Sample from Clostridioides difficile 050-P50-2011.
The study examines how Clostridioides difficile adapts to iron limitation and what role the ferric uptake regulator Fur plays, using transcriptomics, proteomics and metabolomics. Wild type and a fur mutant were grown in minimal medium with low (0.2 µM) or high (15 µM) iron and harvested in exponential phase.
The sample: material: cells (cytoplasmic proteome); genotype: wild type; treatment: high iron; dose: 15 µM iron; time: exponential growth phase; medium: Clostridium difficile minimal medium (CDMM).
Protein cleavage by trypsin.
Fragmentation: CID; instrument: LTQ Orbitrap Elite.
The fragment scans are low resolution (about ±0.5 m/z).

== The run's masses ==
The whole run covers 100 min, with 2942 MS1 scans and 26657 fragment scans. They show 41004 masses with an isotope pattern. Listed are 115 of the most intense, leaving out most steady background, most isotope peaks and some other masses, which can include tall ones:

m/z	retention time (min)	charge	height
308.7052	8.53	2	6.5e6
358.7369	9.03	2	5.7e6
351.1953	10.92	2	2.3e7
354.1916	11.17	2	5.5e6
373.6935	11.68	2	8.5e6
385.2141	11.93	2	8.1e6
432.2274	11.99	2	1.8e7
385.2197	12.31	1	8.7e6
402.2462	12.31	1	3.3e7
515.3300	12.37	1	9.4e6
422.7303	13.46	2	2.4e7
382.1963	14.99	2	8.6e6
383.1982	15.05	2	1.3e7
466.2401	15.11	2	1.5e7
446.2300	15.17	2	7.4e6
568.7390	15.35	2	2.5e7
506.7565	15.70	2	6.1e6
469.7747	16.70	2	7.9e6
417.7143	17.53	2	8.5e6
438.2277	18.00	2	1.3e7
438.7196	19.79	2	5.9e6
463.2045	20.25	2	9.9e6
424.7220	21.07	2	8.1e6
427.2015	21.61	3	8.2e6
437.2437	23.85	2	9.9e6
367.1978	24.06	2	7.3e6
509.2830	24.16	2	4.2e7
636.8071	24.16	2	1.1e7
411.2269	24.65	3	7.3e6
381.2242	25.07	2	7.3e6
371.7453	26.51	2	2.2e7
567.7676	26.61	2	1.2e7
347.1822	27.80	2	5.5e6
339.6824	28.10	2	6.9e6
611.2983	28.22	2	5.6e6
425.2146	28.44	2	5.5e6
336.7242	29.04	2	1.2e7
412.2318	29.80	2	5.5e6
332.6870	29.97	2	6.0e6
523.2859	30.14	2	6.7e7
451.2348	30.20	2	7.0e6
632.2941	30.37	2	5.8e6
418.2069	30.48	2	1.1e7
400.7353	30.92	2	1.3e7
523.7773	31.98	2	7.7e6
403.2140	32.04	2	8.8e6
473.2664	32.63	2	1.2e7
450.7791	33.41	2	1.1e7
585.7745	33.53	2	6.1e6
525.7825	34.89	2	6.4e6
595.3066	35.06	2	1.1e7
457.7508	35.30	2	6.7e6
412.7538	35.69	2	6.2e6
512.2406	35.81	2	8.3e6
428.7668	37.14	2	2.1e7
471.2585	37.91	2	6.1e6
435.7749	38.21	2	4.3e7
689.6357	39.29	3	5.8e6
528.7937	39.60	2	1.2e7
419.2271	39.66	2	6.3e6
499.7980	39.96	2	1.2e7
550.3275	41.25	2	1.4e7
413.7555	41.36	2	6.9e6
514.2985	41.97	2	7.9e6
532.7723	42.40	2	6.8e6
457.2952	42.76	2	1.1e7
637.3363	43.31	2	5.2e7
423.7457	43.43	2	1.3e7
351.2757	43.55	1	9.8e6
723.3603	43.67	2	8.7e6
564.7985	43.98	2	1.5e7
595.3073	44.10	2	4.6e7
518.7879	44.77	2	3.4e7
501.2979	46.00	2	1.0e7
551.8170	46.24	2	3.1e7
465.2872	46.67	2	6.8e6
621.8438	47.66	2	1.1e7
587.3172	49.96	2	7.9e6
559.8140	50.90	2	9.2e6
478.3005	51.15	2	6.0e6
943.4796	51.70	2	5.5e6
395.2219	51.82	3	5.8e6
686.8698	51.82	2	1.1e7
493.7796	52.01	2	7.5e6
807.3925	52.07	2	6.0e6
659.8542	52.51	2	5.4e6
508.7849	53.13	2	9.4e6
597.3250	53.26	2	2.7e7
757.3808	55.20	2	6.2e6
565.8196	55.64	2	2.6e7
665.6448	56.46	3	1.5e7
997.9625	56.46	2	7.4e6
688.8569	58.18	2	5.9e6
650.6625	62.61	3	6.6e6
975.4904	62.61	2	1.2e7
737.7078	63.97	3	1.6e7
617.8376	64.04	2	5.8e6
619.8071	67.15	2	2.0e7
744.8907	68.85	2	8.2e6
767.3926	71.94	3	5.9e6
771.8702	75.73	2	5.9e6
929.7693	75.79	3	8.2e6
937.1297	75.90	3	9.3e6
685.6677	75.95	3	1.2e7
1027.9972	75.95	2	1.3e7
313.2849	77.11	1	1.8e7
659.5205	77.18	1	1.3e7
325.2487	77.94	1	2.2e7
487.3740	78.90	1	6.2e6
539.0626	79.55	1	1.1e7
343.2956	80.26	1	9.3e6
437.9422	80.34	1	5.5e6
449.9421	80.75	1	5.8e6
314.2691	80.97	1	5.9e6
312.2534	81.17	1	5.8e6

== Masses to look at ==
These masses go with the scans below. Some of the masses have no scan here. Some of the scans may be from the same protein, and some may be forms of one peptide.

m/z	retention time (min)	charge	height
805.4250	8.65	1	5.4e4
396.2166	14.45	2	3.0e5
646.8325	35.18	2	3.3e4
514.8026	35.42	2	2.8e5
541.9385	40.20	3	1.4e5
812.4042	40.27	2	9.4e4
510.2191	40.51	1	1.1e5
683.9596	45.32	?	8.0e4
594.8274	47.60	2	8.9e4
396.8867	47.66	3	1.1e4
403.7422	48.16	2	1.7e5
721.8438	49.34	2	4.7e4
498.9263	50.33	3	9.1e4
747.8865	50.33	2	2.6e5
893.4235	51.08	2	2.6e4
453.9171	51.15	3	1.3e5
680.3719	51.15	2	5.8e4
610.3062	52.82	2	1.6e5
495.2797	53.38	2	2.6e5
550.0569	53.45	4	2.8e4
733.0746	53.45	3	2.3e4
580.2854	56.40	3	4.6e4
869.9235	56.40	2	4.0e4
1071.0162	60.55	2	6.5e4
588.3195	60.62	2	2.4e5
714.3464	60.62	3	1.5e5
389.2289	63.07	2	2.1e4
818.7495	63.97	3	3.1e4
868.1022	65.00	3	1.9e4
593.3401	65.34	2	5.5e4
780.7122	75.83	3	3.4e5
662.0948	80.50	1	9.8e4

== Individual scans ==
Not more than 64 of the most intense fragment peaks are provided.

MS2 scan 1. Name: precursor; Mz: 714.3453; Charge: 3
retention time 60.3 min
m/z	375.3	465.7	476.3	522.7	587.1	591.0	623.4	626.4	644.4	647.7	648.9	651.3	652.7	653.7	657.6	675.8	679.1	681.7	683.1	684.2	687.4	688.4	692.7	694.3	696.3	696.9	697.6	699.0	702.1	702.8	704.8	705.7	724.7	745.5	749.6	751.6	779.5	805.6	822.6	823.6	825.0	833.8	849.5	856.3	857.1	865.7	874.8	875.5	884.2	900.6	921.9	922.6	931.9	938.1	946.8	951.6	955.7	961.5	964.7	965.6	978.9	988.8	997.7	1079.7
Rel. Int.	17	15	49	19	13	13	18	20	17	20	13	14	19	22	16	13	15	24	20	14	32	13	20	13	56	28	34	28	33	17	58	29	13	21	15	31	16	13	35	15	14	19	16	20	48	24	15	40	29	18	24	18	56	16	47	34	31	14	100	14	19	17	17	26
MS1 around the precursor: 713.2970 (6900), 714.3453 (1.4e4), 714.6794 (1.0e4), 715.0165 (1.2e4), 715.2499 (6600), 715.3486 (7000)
Top candidate: NVETSLTDTTQEAQFTIDK (99%)
Protein: Multidrug efflux pump (CD630_24070, Q181Y9)
Fragment annotation: y3 (375.3); y4 (476.3); y10++ (591.0); y5 (623.4); b6 (644.4); b13++ (696.3); y12++ (699.0); b7 (745.5); y13++ (749.6); y6 (751.6); y7 (822.6); y7 isotope (823.6); b15++ (833.8); y15++ (849.5); b16++ (884.2); y8 (951.6); b9 (961.5); y17++ (964.7); y9 (1079.7)

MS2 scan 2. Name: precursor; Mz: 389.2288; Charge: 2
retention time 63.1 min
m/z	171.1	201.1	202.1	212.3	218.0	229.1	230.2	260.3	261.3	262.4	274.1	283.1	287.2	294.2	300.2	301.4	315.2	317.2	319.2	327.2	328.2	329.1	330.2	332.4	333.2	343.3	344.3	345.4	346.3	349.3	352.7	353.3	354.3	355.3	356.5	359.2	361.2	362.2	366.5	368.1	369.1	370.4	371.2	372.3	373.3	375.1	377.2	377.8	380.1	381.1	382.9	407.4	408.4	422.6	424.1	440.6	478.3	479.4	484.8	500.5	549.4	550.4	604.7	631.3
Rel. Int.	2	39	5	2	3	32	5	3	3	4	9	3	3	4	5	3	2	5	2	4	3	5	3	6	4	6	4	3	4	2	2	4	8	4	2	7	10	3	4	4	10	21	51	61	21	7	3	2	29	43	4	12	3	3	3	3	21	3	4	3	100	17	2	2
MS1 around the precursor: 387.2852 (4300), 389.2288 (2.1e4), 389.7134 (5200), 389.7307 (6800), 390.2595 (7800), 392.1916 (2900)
Top candidate: DLAAIFK (95%)
Protein: Signal peptidase II (tpl, A0AAX3H1P5)
Fragment annotation: a2 (201.1); b2 (229.1); y2 (294.2); b3 (300.2); b4 (371.2); precursor-H2O++ (380.1); precursor-NH3++ (381.1); y3 (407.4); y3 isotope (408.4); y4 (478.3); y4 isotope (479.4); y5 (549.4); y5 isotope (550.4); b6 (631.3)

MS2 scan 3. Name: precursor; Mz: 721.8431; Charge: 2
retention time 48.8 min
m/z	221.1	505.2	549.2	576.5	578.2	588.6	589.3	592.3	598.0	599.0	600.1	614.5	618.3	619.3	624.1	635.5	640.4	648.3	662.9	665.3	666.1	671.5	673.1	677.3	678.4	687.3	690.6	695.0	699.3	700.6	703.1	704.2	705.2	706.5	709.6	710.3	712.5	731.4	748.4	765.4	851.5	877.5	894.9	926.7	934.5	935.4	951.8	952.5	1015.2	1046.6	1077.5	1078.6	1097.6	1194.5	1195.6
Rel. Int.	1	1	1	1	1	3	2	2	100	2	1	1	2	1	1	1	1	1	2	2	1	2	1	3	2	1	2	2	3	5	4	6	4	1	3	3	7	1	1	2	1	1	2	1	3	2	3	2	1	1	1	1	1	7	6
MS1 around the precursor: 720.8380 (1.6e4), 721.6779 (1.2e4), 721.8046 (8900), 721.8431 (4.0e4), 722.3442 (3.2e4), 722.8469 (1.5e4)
Top candidate: TFPYGSITQGEDK (99%)
Protein: Multidrug efflux pump (CD630_24070, Q181Y9)
Fragment annotation: y11++ (598.0); y6 (677.3); y6 isotope (678.4); y9 (934.5); y9 isotope (935.4); y11 (1194.5); y11 isotope (1195.6)

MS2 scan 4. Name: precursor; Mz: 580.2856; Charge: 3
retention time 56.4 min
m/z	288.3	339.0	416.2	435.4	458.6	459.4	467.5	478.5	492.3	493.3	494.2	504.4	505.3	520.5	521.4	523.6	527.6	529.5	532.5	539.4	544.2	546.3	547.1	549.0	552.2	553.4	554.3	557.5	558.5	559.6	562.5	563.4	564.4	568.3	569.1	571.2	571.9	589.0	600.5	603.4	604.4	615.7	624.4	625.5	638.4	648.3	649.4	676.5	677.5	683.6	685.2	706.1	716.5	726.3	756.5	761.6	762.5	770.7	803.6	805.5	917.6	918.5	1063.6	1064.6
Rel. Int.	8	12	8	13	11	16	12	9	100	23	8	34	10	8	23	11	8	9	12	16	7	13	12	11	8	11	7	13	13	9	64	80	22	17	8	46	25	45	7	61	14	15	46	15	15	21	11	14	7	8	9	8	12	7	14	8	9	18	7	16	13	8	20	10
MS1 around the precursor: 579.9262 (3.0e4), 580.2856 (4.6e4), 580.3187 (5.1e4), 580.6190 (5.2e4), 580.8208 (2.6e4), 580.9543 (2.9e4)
Top candidate: AQEYGVNTAEIAGM(+15.99)LR (99%)
Protein: Multidrug efflux pump (CD630_24070, Q181Y9)
Fragment annotation: y2 (288.3); y6++ (339.0); y3 (435.4); y4 or b4 (492.3); a5 (521.4); b10++ (532.5); y10++ or y5-NH3 (546.3); y5 (563.4); y5 isotope (564.4); b11++ (589.0); y12++ or b12++ (624.4); b6 (648.3); b6 isotope (649.4); y6 (676.5); y6 isotope (677.5); y13++ (706.1); b14++ (726.3); b7 (762.5); y14++ (770.7); y7 (805.5); b10 (1063.6); b10 isotope (1064.6)

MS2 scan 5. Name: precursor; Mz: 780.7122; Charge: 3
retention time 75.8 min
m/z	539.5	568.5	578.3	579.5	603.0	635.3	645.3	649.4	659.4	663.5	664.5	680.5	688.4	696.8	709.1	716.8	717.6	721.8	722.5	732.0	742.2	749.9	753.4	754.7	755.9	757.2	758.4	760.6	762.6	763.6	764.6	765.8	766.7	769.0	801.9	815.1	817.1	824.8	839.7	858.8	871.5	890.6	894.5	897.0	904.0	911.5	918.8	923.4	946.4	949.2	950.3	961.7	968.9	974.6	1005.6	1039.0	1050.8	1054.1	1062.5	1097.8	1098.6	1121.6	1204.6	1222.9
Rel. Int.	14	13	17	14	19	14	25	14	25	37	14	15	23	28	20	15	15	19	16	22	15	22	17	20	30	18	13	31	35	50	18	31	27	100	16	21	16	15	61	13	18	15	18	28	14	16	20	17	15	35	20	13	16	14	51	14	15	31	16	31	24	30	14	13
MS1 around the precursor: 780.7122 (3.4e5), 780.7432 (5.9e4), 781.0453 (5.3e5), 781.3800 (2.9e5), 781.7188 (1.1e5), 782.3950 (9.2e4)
Top candidate: TDGDFSVNITATLDNLDAGTATK (85%)
Protein: Multidrug efflux pump (CD630_24070, Q181Y9)
Fragment annotation: y7 (663.5); y7 isotope (664.5); y14++ (696.8); b16++ (839.7); y9 (890.6); b17++ (897.0); y10 (1005.6); b22++ (1097.8); b11 (1121.6)

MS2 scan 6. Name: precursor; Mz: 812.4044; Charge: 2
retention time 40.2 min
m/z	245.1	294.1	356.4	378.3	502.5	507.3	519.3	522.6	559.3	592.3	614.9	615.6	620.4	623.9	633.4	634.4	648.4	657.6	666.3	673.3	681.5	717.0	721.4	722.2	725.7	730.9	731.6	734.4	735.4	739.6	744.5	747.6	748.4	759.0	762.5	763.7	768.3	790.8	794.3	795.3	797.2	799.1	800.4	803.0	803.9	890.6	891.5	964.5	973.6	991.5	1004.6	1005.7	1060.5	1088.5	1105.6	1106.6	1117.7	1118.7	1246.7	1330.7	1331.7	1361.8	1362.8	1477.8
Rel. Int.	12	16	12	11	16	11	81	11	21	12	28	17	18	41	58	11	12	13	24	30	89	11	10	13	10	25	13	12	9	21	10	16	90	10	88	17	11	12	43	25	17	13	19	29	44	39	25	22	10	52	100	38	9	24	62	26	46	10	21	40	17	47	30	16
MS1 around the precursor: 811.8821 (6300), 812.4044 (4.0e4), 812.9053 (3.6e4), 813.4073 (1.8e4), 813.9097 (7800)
Top candidate: YVDELNKENPQFK (99%)
Protein: Multidrug efflux pump (CD630_24070, Q181Y9)
Fragment annotation: y2 (294.1); b3 (378.3); b4 (507.3); y4 (519.3); y9++ (559.3); a5 (592.3); b5 (620.4); y10++ (623.9); y5 (633.4); y5 isotope (634.4); y11++ (681.5); b6 (734.4); b12++ (739.6); y6 (762.5); y6 isotope (763.7); precursor-H2O++ (803.9); y7 (890.6); y7 isotope (891.5); b8-H2O (973.6); b8 (991.5); y8 (1004.6); y8 isotope (1005.7); b9 (1105.6); b9 isotope (1106.6); y9 (1117.7); y9 isotope (1118.7); y10 (1246.7); b11 (1330.7); b11 isotope (1331.7); y11 (1361.8); y11 isotope (1362.8); b12 (1477.8)

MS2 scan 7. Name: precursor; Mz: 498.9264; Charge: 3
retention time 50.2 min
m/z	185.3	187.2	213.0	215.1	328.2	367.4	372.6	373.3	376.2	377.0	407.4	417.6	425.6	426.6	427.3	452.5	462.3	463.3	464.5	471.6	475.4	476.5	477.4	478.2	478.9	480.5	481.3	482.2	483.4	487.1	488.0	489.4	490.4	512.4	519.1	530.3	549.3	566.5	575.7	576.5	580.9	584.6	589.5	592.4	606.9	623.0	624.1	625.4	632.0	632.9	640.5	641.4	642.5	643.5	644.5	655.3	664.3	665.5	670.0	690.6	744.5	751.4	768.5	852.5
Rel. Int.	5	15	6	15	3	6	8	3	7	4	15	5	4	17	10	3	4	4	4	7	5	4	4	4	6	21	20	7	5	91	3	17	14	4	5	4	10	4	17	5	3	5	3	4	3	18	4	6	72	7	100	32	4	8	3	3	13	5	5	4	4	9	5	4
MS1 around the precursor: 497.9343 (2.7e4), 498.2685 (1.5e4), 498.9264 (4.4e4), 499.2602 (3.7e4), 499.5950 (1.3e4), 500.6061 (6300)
Top candidate: TLITTLTSDSNNSK (99%)
Protein: Multidrug efflux pump (CD630_24070, Q181Y9)
Fragment annotation: a2 (187.2); b2 (215.1); b3 (328.2); y7++ (376.2); b8-H2O++ (407.4); y8++ (426.6); y4 (462.3); b5-H2O (512.4); b5 (530.3); y5 (549.3); b6-H2O (625.4); y12++ (640.5); b6 (643.5); b6 isotope (644.5); y6 (664.3); b7 (744.5); y7 (751.4); y8 (852.5)

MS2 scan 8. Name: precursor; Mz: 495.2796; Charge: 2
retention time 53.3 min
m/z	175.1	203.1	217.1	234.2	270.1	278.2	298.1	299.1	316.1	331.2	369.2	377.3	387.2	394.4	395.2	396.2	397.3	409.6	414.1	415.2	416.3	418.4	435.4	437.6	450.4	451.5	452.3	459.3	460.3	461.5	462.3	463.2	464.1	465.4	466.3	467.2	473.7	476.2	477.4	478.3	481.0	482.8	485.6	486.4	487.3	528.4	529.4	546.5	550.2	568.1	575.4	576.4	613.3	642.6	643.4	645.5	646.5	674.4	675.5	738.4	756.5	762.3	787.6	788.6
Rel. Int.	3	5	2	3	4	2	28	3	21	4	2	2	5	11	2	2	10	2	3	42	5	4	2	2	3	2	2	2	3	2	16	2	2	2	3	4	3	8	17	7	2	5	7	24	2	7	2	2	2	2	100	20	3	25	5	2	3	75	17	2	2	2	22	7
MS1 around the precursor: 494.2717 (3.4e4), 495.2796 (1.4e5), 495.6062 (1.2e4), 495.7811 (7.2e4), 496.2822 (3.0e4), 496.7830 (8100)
Top candidate: DSLVIDISK (99%)
Protein: Multidrug efflux pump (CD630_24070, Q181Y9)
Fragment annotation: a2 (175.1); b2 (203.1); y2 (234.2); b3-H2O (298.1); b3 (316.1); a4 (387.2); y7++ (394.4); b4-H2O (397.3); b4 (415.2); b4 isotope (416.3); y4 (462.3); y4 isotope (463.2); precursor-H2O++ (486.4); b5 (528.4); b5 isotope (529.4); y5 (575.4); y5 isotope (576.4); b6 (643.4); y6 (674.4); y6 isotope (675.5); b7 (756.5); y7 (787.6); y7 isotope (788.6)

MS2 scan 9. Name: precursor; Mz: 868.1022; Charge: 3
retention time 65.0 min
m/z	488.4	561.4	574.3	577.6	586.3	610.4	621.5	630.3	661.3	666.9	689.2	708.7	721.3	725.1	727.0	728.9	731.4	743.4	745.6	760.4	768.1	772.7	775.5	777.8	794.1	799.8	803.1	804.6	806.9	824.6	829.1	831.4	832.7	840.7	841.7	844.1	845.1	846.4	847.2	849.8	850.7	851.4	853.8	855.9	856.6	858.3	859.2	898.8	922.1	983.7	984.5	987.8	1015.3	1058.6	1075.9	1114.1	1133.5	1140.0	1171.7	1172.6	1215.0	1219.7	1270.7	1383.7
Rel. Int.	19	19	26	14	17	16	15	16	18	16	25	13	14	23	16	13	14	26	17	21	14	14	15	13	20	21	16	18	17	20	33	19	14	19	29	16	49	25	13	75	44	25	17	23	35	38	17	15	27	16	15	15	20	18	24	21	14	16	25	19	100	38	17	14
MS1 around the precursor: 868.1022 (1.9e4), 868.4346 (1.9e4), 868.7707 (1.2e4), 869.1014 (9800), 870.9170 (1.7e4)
Top candidate: LDM(+15.99)NAQAIGQLVISGGNENSSQALR (99%)
Protein: Multidrug efflux pump (CD630_24070, Q181Y9)
Fragment annotation: b5 (561.4); y5 (574.3); y12++ (610.4); y6 (661.3); y13++ (666.9); b6 (689.2); b7-NH3 (743.4); b7 (760.4); y7 (775.5); b17++ (849.8); y17-H2O++ or b8-NH3 (856.6); y18++ (922.1); b20++ (1015.3); b10 or b21++ (1058.6); b11 (1171.7); b11 isotope (1172.6); b24++ (1215.0); y12 (1219.7); b12 (1270.7); b13 (1383.7)

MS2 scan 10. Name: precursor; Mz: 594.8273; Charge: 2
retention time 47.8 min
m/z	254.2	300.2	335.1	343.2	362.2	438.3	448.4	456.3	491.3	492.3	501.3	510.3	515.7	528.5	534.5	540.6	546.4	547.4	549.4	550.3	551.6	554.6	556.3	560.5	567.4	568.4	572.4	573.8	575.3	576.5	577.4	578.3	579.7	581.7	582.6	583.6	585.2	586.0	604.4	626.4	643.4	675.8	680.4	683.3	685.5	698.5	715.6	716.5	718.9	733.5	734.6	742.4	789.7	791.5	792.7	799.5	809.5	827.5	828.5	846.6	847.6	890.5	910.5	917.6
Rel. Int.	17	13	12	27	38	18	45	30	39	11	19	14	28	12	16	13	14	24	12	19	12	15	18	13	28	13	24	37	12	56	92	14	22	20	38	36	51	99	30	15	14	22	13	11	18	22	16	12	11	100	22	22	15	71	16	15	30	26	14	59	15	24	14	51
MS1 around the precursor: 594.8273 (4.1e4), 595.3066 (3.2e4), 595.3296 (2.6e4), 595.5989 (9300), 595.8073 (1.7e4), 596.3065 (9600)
Top candidate: ASIAIELESQK (99%)
Protein: Multidrug efflux pump (CD630_24070, Q181Y9)
Fragment annotation: b3-H2O (254.2); b4 (343.2); y3 (362.2); b5-H2O (438.3); b5 (456.3); y4 (491.3); y4 isotope (492.3); b6-H2O (567.4); b6-H2O isotope (568.4); precursor-H2O++ (586.0); y5 (604.4); b7-H2O (680.4); b7 (698.5); y6 (733.5); y6 isotope (734.6); b8-H2O (809.5); b8 (827.5); y7 (846.6); y7 isotope (847.6); y8 (917.6)

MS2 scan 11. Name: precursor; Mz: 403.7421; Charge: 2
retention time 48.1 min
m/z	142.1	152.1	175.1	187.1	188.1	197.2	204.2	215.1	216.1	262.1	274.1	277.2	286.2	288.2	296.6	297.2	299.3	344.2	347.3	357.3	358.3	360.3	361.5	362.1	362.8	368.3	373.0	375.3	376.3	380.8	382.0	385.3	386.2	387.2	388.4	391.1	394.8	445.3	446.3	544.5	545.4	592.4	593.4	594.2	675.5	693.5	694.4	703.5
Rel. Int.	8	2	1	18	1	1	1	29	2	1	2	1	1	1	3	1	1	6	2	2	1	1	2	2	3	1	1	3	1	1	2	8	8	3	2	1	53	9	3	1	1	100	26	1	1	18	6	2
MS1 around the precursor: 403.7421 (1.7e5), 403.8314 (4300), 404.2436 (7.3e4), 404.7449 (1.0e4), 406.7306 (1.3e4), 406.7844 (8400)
Top candidate: ITFGALGK (99%)
Protein: Multidrug efflux pump (CD630_24070, Q181Y9)
Fragment annotation: a2 or y2-NH3 (187.1); b2 (215.1); y6++ (296.6); b3-H2O (344.2); y7++ (347.3); precursor-H2O++ (394.8); y5 (445.3); y5 isotope (446.3); y6 (592.4); y6 isotope (593.4); y7 (693.5); y7 isotope (694.4)

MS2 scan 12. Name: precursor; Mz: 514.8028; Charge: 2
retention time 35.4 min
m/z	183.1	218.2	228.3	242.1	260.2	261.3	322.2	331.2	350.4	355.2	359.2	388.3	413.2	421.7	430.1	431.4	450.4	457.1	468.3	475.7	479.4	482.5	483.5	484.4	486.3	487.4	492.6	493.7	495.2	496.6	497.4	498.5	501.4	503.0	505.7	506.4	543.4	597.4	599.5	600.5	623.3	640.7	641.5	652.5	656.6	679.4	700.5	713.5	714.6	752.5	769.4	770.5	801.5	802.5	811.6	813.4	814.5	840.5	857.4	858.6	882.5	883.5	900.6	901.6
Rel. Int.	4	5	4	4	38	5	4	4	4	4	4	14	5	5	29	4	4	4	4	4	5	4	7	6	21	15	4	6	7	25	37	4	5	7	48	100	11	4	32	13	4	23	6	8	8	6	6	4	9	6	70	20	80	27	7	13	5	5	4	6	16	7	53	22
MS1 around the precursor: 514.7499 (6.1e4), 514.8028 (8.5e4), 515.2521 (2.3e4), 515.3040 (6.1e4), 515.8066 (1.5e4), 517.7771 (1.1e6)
Top candidate: KVSDIPEIK (99%)
Protein: Multidrug efflux pump (CD630_24070, Q181Y9)
Fragment annotation: b2 (228.3); y2 (260.2); b4-NH3 (413.2); b4 (430.1); y4-H2O (468.3); y4 (486.3); precursor-H2O++ (505.7); b5 (543.4); y5 (599.5); y5 isotope (600.5); y6 (714.6); b7-NH3 (752.5); b7 (769.4); b7 isotope (770.5); y7 (801.5); y7 isotope (802.5); b8 (882.5); y8 (900.6); y8 isotope (901.6)

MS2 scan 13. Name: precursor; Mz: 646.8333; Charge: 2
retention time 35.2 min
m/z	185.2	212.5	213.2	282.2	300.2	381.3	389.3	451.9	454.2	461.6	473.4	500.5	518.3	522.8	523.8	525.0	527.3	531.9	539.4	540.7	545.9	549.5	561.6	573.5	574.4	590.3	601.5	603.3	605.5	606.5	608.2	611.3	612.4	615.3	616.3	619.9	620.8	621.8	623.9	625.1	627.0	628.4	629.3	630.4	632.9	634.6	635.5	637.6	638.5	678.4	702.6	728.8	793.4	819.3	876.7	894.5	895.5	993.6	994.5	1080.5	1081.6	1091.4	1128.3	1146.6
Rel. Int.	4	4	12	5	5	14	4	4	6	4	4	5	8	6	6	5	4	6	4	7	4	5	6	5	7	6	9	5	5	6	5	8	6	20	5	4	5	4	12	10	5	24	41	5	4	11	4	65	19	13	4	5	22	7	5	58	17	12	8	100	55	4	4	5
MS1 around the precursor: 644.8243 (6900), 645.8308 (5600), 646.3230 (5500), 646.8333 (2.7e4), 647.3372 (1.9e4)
Top candidate: LVSVTDTEEATK (99%)
Protein: Flagellar hook-associated protein 2 (fliD, A0A9P3TZE6)
Fragment annotation: a2 (185.2); b2 (213.2); b3-H2O (282.2); b3 (300.2); b4-H2O (381.3); b5 (500.5); y11++ (590.3); b6 (615.3); b6 isotope (616.3); precursor-H2O++ (637.6); y6 (678.4); y7 (793.4); y8 (894.5); y8 isotope (895.5); y9 (993.6); y9 isotope (994.5); y10 (1080.5); y10 isotope (1081.6); b11 (1146.6)

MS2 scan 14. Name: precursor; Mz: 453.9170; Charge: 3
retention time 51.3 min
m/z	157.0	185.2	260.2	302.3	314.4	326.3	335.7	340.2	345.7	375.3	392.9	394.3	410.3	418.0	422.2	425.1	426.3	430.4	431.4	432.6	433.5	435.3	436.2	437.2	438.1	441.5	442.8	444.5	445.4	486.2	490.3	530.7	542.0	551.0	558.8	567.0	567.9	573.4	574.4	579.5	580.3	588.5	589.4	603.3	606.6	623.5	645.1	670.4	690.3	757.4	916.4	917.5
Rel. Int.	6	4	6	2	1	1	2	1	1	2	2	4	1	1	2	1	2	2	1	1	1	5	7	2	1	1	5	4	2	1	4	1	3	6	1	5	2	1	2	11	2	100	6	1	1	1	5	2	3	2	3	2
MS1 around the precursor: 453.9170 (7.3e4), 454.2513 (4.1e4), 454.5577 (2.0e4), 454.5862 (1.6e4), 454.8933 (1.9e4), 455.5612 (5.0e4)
Top candidate: AIDKLESLDDIK (99%)
Protein: Multidrug efflux pump (CD630_24070, Q181Y9)
Fragment annotation: a2 (157.0); b2 (185.2); y2 (260.2); y11+++ (430.4); b8++ (436.2); y4 (490.3); b10-H2O++ (542.0); b10++ (551.0); y10-H2O++ (579.5); y10++ (588.5); y11++ (645.1); y6 (690.3)

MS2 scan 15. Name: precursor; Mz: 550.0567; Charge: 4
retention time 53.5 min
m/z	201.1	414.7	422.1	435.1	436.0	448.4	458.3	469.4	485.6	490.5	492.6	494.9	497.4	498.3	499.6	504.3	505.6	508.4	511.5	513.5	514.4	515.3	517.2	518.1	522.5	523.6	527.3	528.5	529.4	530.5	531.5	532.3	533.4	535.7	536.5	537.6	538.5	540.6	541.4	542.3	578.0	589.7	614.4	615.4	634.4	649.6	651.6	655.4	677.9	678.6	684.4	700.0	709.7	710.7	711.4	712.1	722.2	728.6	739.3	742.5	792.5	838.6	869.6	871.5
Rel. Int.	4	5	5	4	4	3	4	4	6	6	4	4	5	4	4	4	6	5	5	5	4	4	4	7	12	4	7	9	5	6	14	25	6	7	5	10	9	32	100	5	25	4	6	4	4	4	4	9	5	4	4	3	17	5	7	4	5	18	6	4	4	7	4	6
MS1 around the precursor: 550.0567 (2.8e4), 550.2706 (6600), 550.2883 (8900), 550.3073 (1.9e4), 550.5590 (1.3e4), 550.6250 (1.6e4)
Top candidate: SKVDALQTSLPDDAAKPTVLK (99%)
Protein: Multidrug efflux pump (CD630_24070, Q181Y9)
Fragment annotation: b10++ (522.5); y11++ (578.0); b6 (614.4); y14++ (728.6); b7 (742.5)

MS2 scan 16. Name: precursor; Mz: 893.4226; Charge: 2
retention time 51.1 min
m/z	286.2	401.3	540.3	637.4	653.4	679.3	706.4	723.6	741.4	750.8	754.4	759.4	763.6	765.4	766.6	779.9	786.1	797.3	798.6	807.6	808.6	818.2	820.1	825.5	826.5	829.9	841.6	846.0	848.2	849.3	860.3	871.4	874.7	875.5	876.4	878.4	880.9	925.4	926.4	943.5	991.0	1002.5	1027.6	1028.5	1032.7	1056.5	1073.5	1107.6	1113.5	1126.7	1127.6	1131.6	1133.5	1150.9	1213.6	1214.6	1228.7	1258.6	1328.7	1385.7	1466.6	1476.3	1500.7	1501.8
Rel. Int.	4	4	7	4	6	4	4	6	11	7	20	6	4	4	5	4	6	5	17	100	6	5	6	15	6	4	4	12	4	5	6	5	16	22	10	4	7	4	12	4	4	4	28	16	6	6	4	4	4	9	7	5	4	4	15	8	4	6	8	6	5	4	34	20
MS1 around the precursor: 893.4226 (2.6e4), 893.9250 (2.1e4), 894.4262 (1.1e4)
Top candidate: TAIN(+0.98)GDSVTTATIDDYK (99%)
Protein: Multidrug efflux pump (CD630_24070, Q181Y9)
Fragment annotation: b3 (286.2); b4 (401.3); y4 (540.3); y5 (653.4); b8-H2O (741.4); y6 (754.4); b8 (759.4); y15-H2O++ (798.6); y15++ (807.6); y7 (825.5); y7 isotope (826.5); b9 (860.3); y8 (926.4); b10-H2O (943.5); y9 (1027.6); y9 isotope (1028.5); b11 (1032.7); y10 (1126.7); y10 isotope (1127.6); b12 (1133.5); y11 (1213.6); y11 isotope (1214.6); b13-H2O (1228.7); y12 (1328.7); y13 (1385.7); y14 (1500.7); y14 isotope (1501.8)

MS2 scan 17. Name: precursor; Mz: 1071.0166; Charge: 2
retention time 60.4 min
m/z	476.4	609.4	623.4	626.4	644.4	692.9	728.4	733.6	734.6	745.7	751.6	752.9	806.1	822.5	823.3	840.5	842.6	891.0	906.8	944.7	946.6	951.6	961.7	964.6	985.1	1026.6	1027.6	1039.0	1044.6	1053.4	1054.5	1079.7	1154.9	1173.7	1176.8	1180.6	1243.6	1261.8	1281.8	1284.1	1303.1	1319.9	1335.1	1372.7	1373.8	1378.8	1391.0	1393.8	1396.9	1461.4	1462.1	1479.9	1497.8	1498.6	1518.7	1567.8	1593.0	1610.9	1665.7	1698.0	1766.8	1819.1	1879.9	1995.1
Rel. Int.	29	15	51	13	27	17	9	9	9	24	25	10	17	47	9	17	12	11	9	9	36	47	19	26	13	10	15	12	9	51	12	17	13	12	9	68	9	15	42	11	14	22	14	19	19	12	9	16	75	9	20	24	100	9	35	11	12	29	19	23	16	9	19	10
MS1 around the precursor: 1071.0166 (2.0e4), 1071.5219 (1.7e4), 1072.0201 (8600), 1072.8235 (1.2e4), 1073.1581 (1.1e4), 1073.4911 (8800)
The same neutral mass as scan 1, at another charge and at about the same time. Recurring here: that scan's b9, y4, y5, y6, y7, y8, y9 and y17++.
Top candidate: NVETSLTDTTQEAQFTIDK (99%)
Protein: Multidrug efflux pump (CD630_24070, Q181Y9)
Fragment annotation: y4 (476.4); y5 (623.4); b6-H2O (626.4); b6 (644.4); b7-NH3 (728.4); y6-H2O (733.6); b7 (745.7); y6 (751.6); y14++ (806.1); y7 (822.5); b8-H2O (842.6); y8 (951.6); b9 (961.7); y17++ (964.6); b10-H2O (1044.6); y9 (1079.7); b11-NH3 (1173.7); y10 (1180.6); y11 (1281.8); b12 (1319.9); b13-H2O (1372.7); b13-H2O isotope (1373.8); y12-H2O (1378.8); b13 (1391.0); y12 (1396.9); y13-H2O (1479.9); y13 (1497.8); y13 isotope (1498.6); b14 (1518.7); y14 (1610.9); y15 (1698.0); b16 (1766.8); b17 (1879.9); b18 (1995.1)

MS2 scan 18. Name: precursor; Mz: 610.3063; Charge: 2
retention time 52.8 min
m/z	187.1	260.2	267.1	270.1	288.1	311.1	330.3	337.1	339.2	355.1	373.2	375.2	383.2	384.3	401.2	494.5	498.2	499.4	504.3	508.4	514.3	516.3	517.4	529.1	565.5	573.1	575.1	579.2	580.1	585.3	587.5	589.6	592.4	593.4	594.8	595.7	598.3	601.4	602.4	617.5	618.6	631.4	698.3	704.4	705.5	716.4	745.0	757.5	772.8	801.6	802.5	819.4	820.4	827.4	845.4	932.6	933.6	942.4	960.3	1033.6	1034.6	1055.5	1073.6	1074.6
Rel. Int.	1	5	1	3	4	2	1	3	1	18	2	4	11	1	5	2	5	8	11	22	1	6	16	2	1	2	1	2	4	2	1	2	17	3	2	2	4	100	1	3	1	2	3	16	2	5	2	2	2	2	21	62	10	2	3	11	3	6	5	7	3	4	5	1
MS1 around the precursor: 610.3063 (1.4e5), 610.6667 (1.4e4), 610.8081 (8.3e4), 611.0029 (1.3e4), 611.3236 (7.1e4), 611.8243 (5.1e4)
Top candidate: ADTIDSLEDIK (99%)
Protein: Multidrug efflux pump (CD630_24070, Q181Y9)
Fragment annotation: b3-H2O (270.1); b3 (288.1); y3 (375.2); b4-H2O (383.2); b4-H2O isotope (384.3); b4 (401.2); b5-H2O (498.2); y4 (504.3); y9-H2O++ (508.4); b5 (516.3); y9++ (517.4); b6-H2O (585.3); precursor-H2O++ (601.4); y5 (617.5); y5 isotope (618.6); b7-H2O (698.3); y6 (704.4); y6 isotope (705.5); b7 (716.4); y7-NH3 (802.5); y7 (819.4); y7 isotope (820.4); b8-H2O (827.4); b8 (845.4); y8 (932.6); y8 isotope (933.6); b9-H2O (942.4); b9 (960.3); y9 (1033.6); y9 isotope (1034.6); b10-H2O (1055.5); b10 (1073.6); b10 isotope (1074.6)

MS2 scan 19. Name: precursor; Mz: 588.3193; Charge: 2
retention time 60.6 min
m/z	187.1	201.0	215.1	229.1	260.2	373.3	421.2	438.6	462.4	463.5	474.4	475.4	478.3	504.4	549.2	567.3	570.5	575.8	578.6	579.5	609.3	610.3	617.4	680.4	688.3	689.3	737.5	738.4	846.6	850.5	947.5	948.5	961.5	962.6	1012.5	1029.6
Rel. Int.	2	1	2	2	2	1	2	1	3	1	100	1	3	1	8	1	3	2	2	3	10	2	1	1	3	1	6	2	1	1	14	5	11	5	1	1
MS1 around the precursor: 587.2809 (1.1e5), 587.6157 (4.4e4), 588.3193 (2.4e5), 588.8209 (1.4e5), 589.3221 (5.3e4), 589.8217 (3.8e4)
Top candidate: EVPLGAFSDIK (99%)
Protein: Multidrug efflux pump (CD630_24070, Q181Y9)
Fragment annotation: y2 (260.2); y4 (462.4); y4 isotope (463.5); y9++ (474.4); b5-H2O (478.3); b6-H2O (549.2); precursor-H2O++ (579.5); y5 (609.3); y5 isotope (610.3); y7 (737.5); y7 isotope (738.4); y9 (947.5); y9 isotope (948.5)

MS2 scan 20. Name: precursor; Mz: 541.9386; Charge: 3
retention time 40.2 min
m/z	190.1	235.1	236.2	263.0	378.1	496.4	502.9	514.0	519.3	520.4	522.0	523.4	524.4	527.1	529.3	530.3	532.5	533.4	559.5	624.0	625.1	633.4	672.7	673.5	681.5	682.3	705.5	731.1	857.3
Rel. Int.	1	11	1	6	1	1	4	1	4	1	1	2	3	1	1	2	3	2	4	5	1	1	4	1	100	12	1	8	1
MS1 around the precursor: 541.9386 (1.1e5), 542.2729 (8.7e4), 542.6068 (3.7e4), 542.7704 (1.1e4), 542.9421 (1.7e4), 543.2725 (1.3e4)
The same neutral mass as scan 6, at another charge and at about the same time. Recurring here: scan 6's y4, y9++, y10++ and y11++.
Top candidate: YVDELNKENPQFK (99%)
Protein: Multidrug efflux pump (CD630_24070, Q181Y9)
Fragment annotation: a2 (235.1); b2 (263.0); y8++ (502.9); y4 (519.3); y4 isotope (520.4); y9++ (559.5); y10++ (624.0); y11++ (681.5); y12++ (731.1)

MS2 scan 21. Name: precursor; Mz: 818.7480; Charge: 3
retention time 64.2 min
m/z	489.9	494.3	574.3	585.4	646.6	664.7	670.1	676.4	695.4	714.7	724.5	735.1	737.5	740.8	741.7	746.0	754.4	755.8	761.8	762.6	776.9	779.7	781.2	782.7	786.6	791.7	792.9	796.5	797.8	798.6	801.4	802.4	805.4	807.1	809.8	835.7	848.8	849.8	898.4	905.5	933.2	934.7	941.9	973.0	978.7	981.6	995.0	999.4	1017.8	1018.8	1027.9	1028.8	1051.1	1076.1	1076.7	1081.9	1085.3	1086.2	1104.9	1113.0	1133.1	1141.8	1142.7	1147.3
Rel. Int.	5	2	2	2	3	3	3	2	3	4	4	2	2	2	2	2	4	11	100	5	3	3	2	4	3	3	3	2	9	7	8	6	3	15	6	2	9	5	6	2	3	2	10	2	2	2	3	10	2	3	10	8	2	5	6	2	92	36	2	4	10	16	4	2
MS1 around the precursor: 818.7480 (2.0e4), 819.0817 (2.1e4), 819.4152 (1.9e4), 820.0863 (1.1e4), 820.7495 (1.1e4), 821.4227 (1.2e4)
Top candidate: no confident match

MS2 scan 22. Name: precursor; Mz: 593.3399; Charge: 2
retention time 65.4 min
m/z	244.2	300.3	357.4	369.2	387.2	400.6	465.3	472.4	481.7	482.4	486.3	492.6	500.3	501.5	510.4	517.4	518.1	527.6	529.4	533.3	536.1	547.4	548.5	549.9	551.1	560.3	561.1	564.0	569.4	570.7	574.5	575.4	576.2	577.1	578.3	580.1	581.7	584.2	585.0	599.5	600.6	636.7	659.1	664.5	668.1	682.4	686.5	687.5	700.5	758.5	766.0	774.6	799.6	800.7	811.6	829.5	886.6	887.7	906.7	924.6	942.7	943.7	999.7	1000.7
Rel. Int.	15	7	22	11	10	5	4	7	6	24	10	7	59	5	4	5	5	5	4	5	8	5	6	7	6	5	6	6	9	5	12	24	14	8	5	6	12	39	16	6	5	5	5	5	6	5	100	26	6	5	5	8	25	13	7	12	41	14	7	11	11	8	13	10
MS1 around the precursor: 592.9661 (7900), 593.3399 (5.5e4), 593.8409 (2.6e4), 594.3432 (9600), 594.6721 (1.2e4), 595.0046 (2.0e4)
Top candidate: GELSISIELPK (99%)
Protein: Multidrug efflux pump (CD630_24070, Q181Y9)
Fragment annotation: y2 (244.2); b3 (300.3); y3 (357.4); b4-H2O (369.2); b4 (387.2); b5-H2O (482.4); y4 (486.3); b5 (500.3); b6-H2O (569.4); precursor-H2O++ (584.2); y5 (599.5); b7-H2O (682.4); y6 (686.5); y6 isotope (687.5); b7 (700.5); y7 (799.6); y7 isotope (800.7); b8 (829.5); y8 (886.6); y8 isotope (887.7); b9-H2O (924.6); b9 (942.7); b9 isotope (943.7); y9 (999.7); y9 isotope (1000.7)

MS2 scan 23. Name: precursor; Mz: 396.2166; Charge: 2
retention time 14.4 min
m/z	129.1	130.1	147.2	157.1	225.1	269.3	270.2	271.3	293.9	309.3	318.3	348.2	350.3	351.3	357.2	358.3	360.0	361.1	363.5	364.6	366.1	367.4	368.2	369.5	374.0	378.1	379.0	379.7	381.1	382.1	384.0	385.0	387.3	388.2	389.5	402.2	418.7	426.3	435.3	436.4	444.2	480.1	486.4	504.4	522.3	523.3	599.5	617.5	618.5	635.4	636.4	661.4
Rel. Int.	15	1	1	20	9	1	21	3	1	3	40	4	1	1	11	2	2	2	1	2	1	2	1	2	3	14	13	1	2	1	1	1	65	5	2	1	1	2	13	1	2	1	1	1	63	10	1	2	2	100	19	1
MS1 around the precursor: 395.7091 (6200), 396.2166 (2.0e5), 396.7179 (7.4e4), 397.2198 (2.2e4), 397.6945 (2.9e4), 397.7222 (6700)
Top candidate: GVLSSSNK (99%)
Protein: Multidrug efflux pump (CD630_24070, Q181Y9)
Fragment annotation: a2 or y1-H2O (129.1); b2 (157.1); b3 (270.2); y6-H2O++ (309.3); y6++ (318.3); y3 (348.2); b4 (357.2); b4 isotope (358.3); precursor-H2O++ (387.3); b5-H2O (426.3); y4 (435.3); y4 isotope (436.4); y5 (522.3); y5 isotope (523.3); y6 (635.4); y6 isotope (636.4)

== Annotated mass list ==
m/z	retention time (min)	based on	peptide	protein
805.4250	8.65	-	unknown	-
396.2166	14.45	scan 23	GVLSSSNK	Multidrug efflux pump (Q181Y9)
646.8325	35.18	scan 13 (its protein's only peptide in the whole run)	LVSVTDTEEATK	fliD (rests on one peptide)
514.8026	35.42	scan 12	KVSDIPEIK	Multidrug efflux pump (Q181Y9)
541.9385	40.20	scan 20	YVDELNKENPQFK	Multidrug efflux pump (Q181Y9)
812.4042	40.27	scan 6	YVDELNKENPQFK	Multidrug efflux pump (Q181Y9)
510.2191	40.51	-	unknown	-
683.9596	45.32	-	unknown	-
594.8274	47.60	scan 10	ASIAIELESQK	Multidrug efflux pump (Q181Y9)
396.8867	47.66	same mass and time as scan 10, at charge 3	ASIAIELESQK	Multidrug efflux pump (Q181Y9)
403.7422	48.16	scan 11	ITFGALGK	Multidrug efflux pump (Q181Y9)
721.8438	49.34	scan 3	TFPYGSITQGEDK	Multidrug efflux pump (Q181Y9)
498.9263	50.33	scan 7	TLITTLTSDSNNSK	Multidrug efflux pump (Q181Y9)
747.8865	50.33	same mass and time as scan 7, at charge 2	TLITTLTSDSNNSK	Multidrug efflux pump (Q181Y9)
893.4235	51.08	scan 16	TAIN(+0.98)GDSVTTATIDDYK	Multidrug efflux pump (Q181Y9)
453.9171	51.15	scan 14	AIDKLESLDDIK	Multidrug efflux pump (Q181Y9)
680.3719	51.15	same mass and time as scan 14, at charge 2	AIDKLESLDDIK	Multidrug efflux pump (Q181Y9)
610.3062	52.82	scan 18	ADTIDSLEDIK	Multidrug efflux pump (Q181Y9)
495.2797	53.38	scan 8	DSLVIDISK	Multidrug efflux pump (Q181Y9)
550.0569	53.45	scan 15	SKVDALQTSLPDDAAKPTVLK	Multidrug efflux pump (Q181Y9)
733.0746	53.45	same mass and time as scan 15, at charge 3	SKVDALQTSLPDDAAKPTVLK	Multidrug efflux pump (Q181Y9)
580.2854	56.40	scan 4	AQEYGVNTAEIAGM(+15.99)LR	Multidrug efflux pump (Q181Y9)
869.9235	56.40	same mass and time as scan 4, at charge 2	AQEYGVNTAEIAGM(+15.99)LR	Multidrug efflux pump (Q181Y9)
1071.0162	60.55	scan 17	NVETSLTDTTQEAQFTIDK	Multidrug efflux pump (Q181Y9)
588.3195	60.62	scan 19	EVPLGAFSDIK	Multidrug efflux pump (Q181Y9)
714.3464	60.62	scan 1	NVETSLTDTTQEAQFTIDK	Multidrug efflux pump (Q181Y9)
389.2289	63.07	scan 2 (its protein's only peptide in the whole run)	DLAAIFK	tpl (rests on one peptide)
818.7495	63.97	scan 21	unknown	-
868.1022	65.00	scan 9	LDM(+15.99)NAQAIGQLVISGGNENSSQALR	Multidrug efflux pump (Q181Y9)
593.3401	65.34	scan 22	GELSISIELPK	Multidrug efflux pump (Q181Y9)
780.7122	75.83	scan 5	TDGDFSVNITATLDNLDAGTATK	Multidrug efflux pump (Q181Y9)
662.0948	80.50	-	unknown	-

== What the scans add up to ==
- Scans 1, 3, 4, 5, 6, 7, 8, 9, 10, 11, 12, 14, 15, 16, 17, 18, 19, 20, 22 and 23: 18 peptides of Multidrug efflux pump (CD630_24070, Q181Y9). These scans cover residues 110-155, 206-226, 231-242, 279-287, 303-315, 458-465, 556-566, 583-616, 689-707, 710-742, 751-761, 772-782 and 793-815 of its 1044 residues.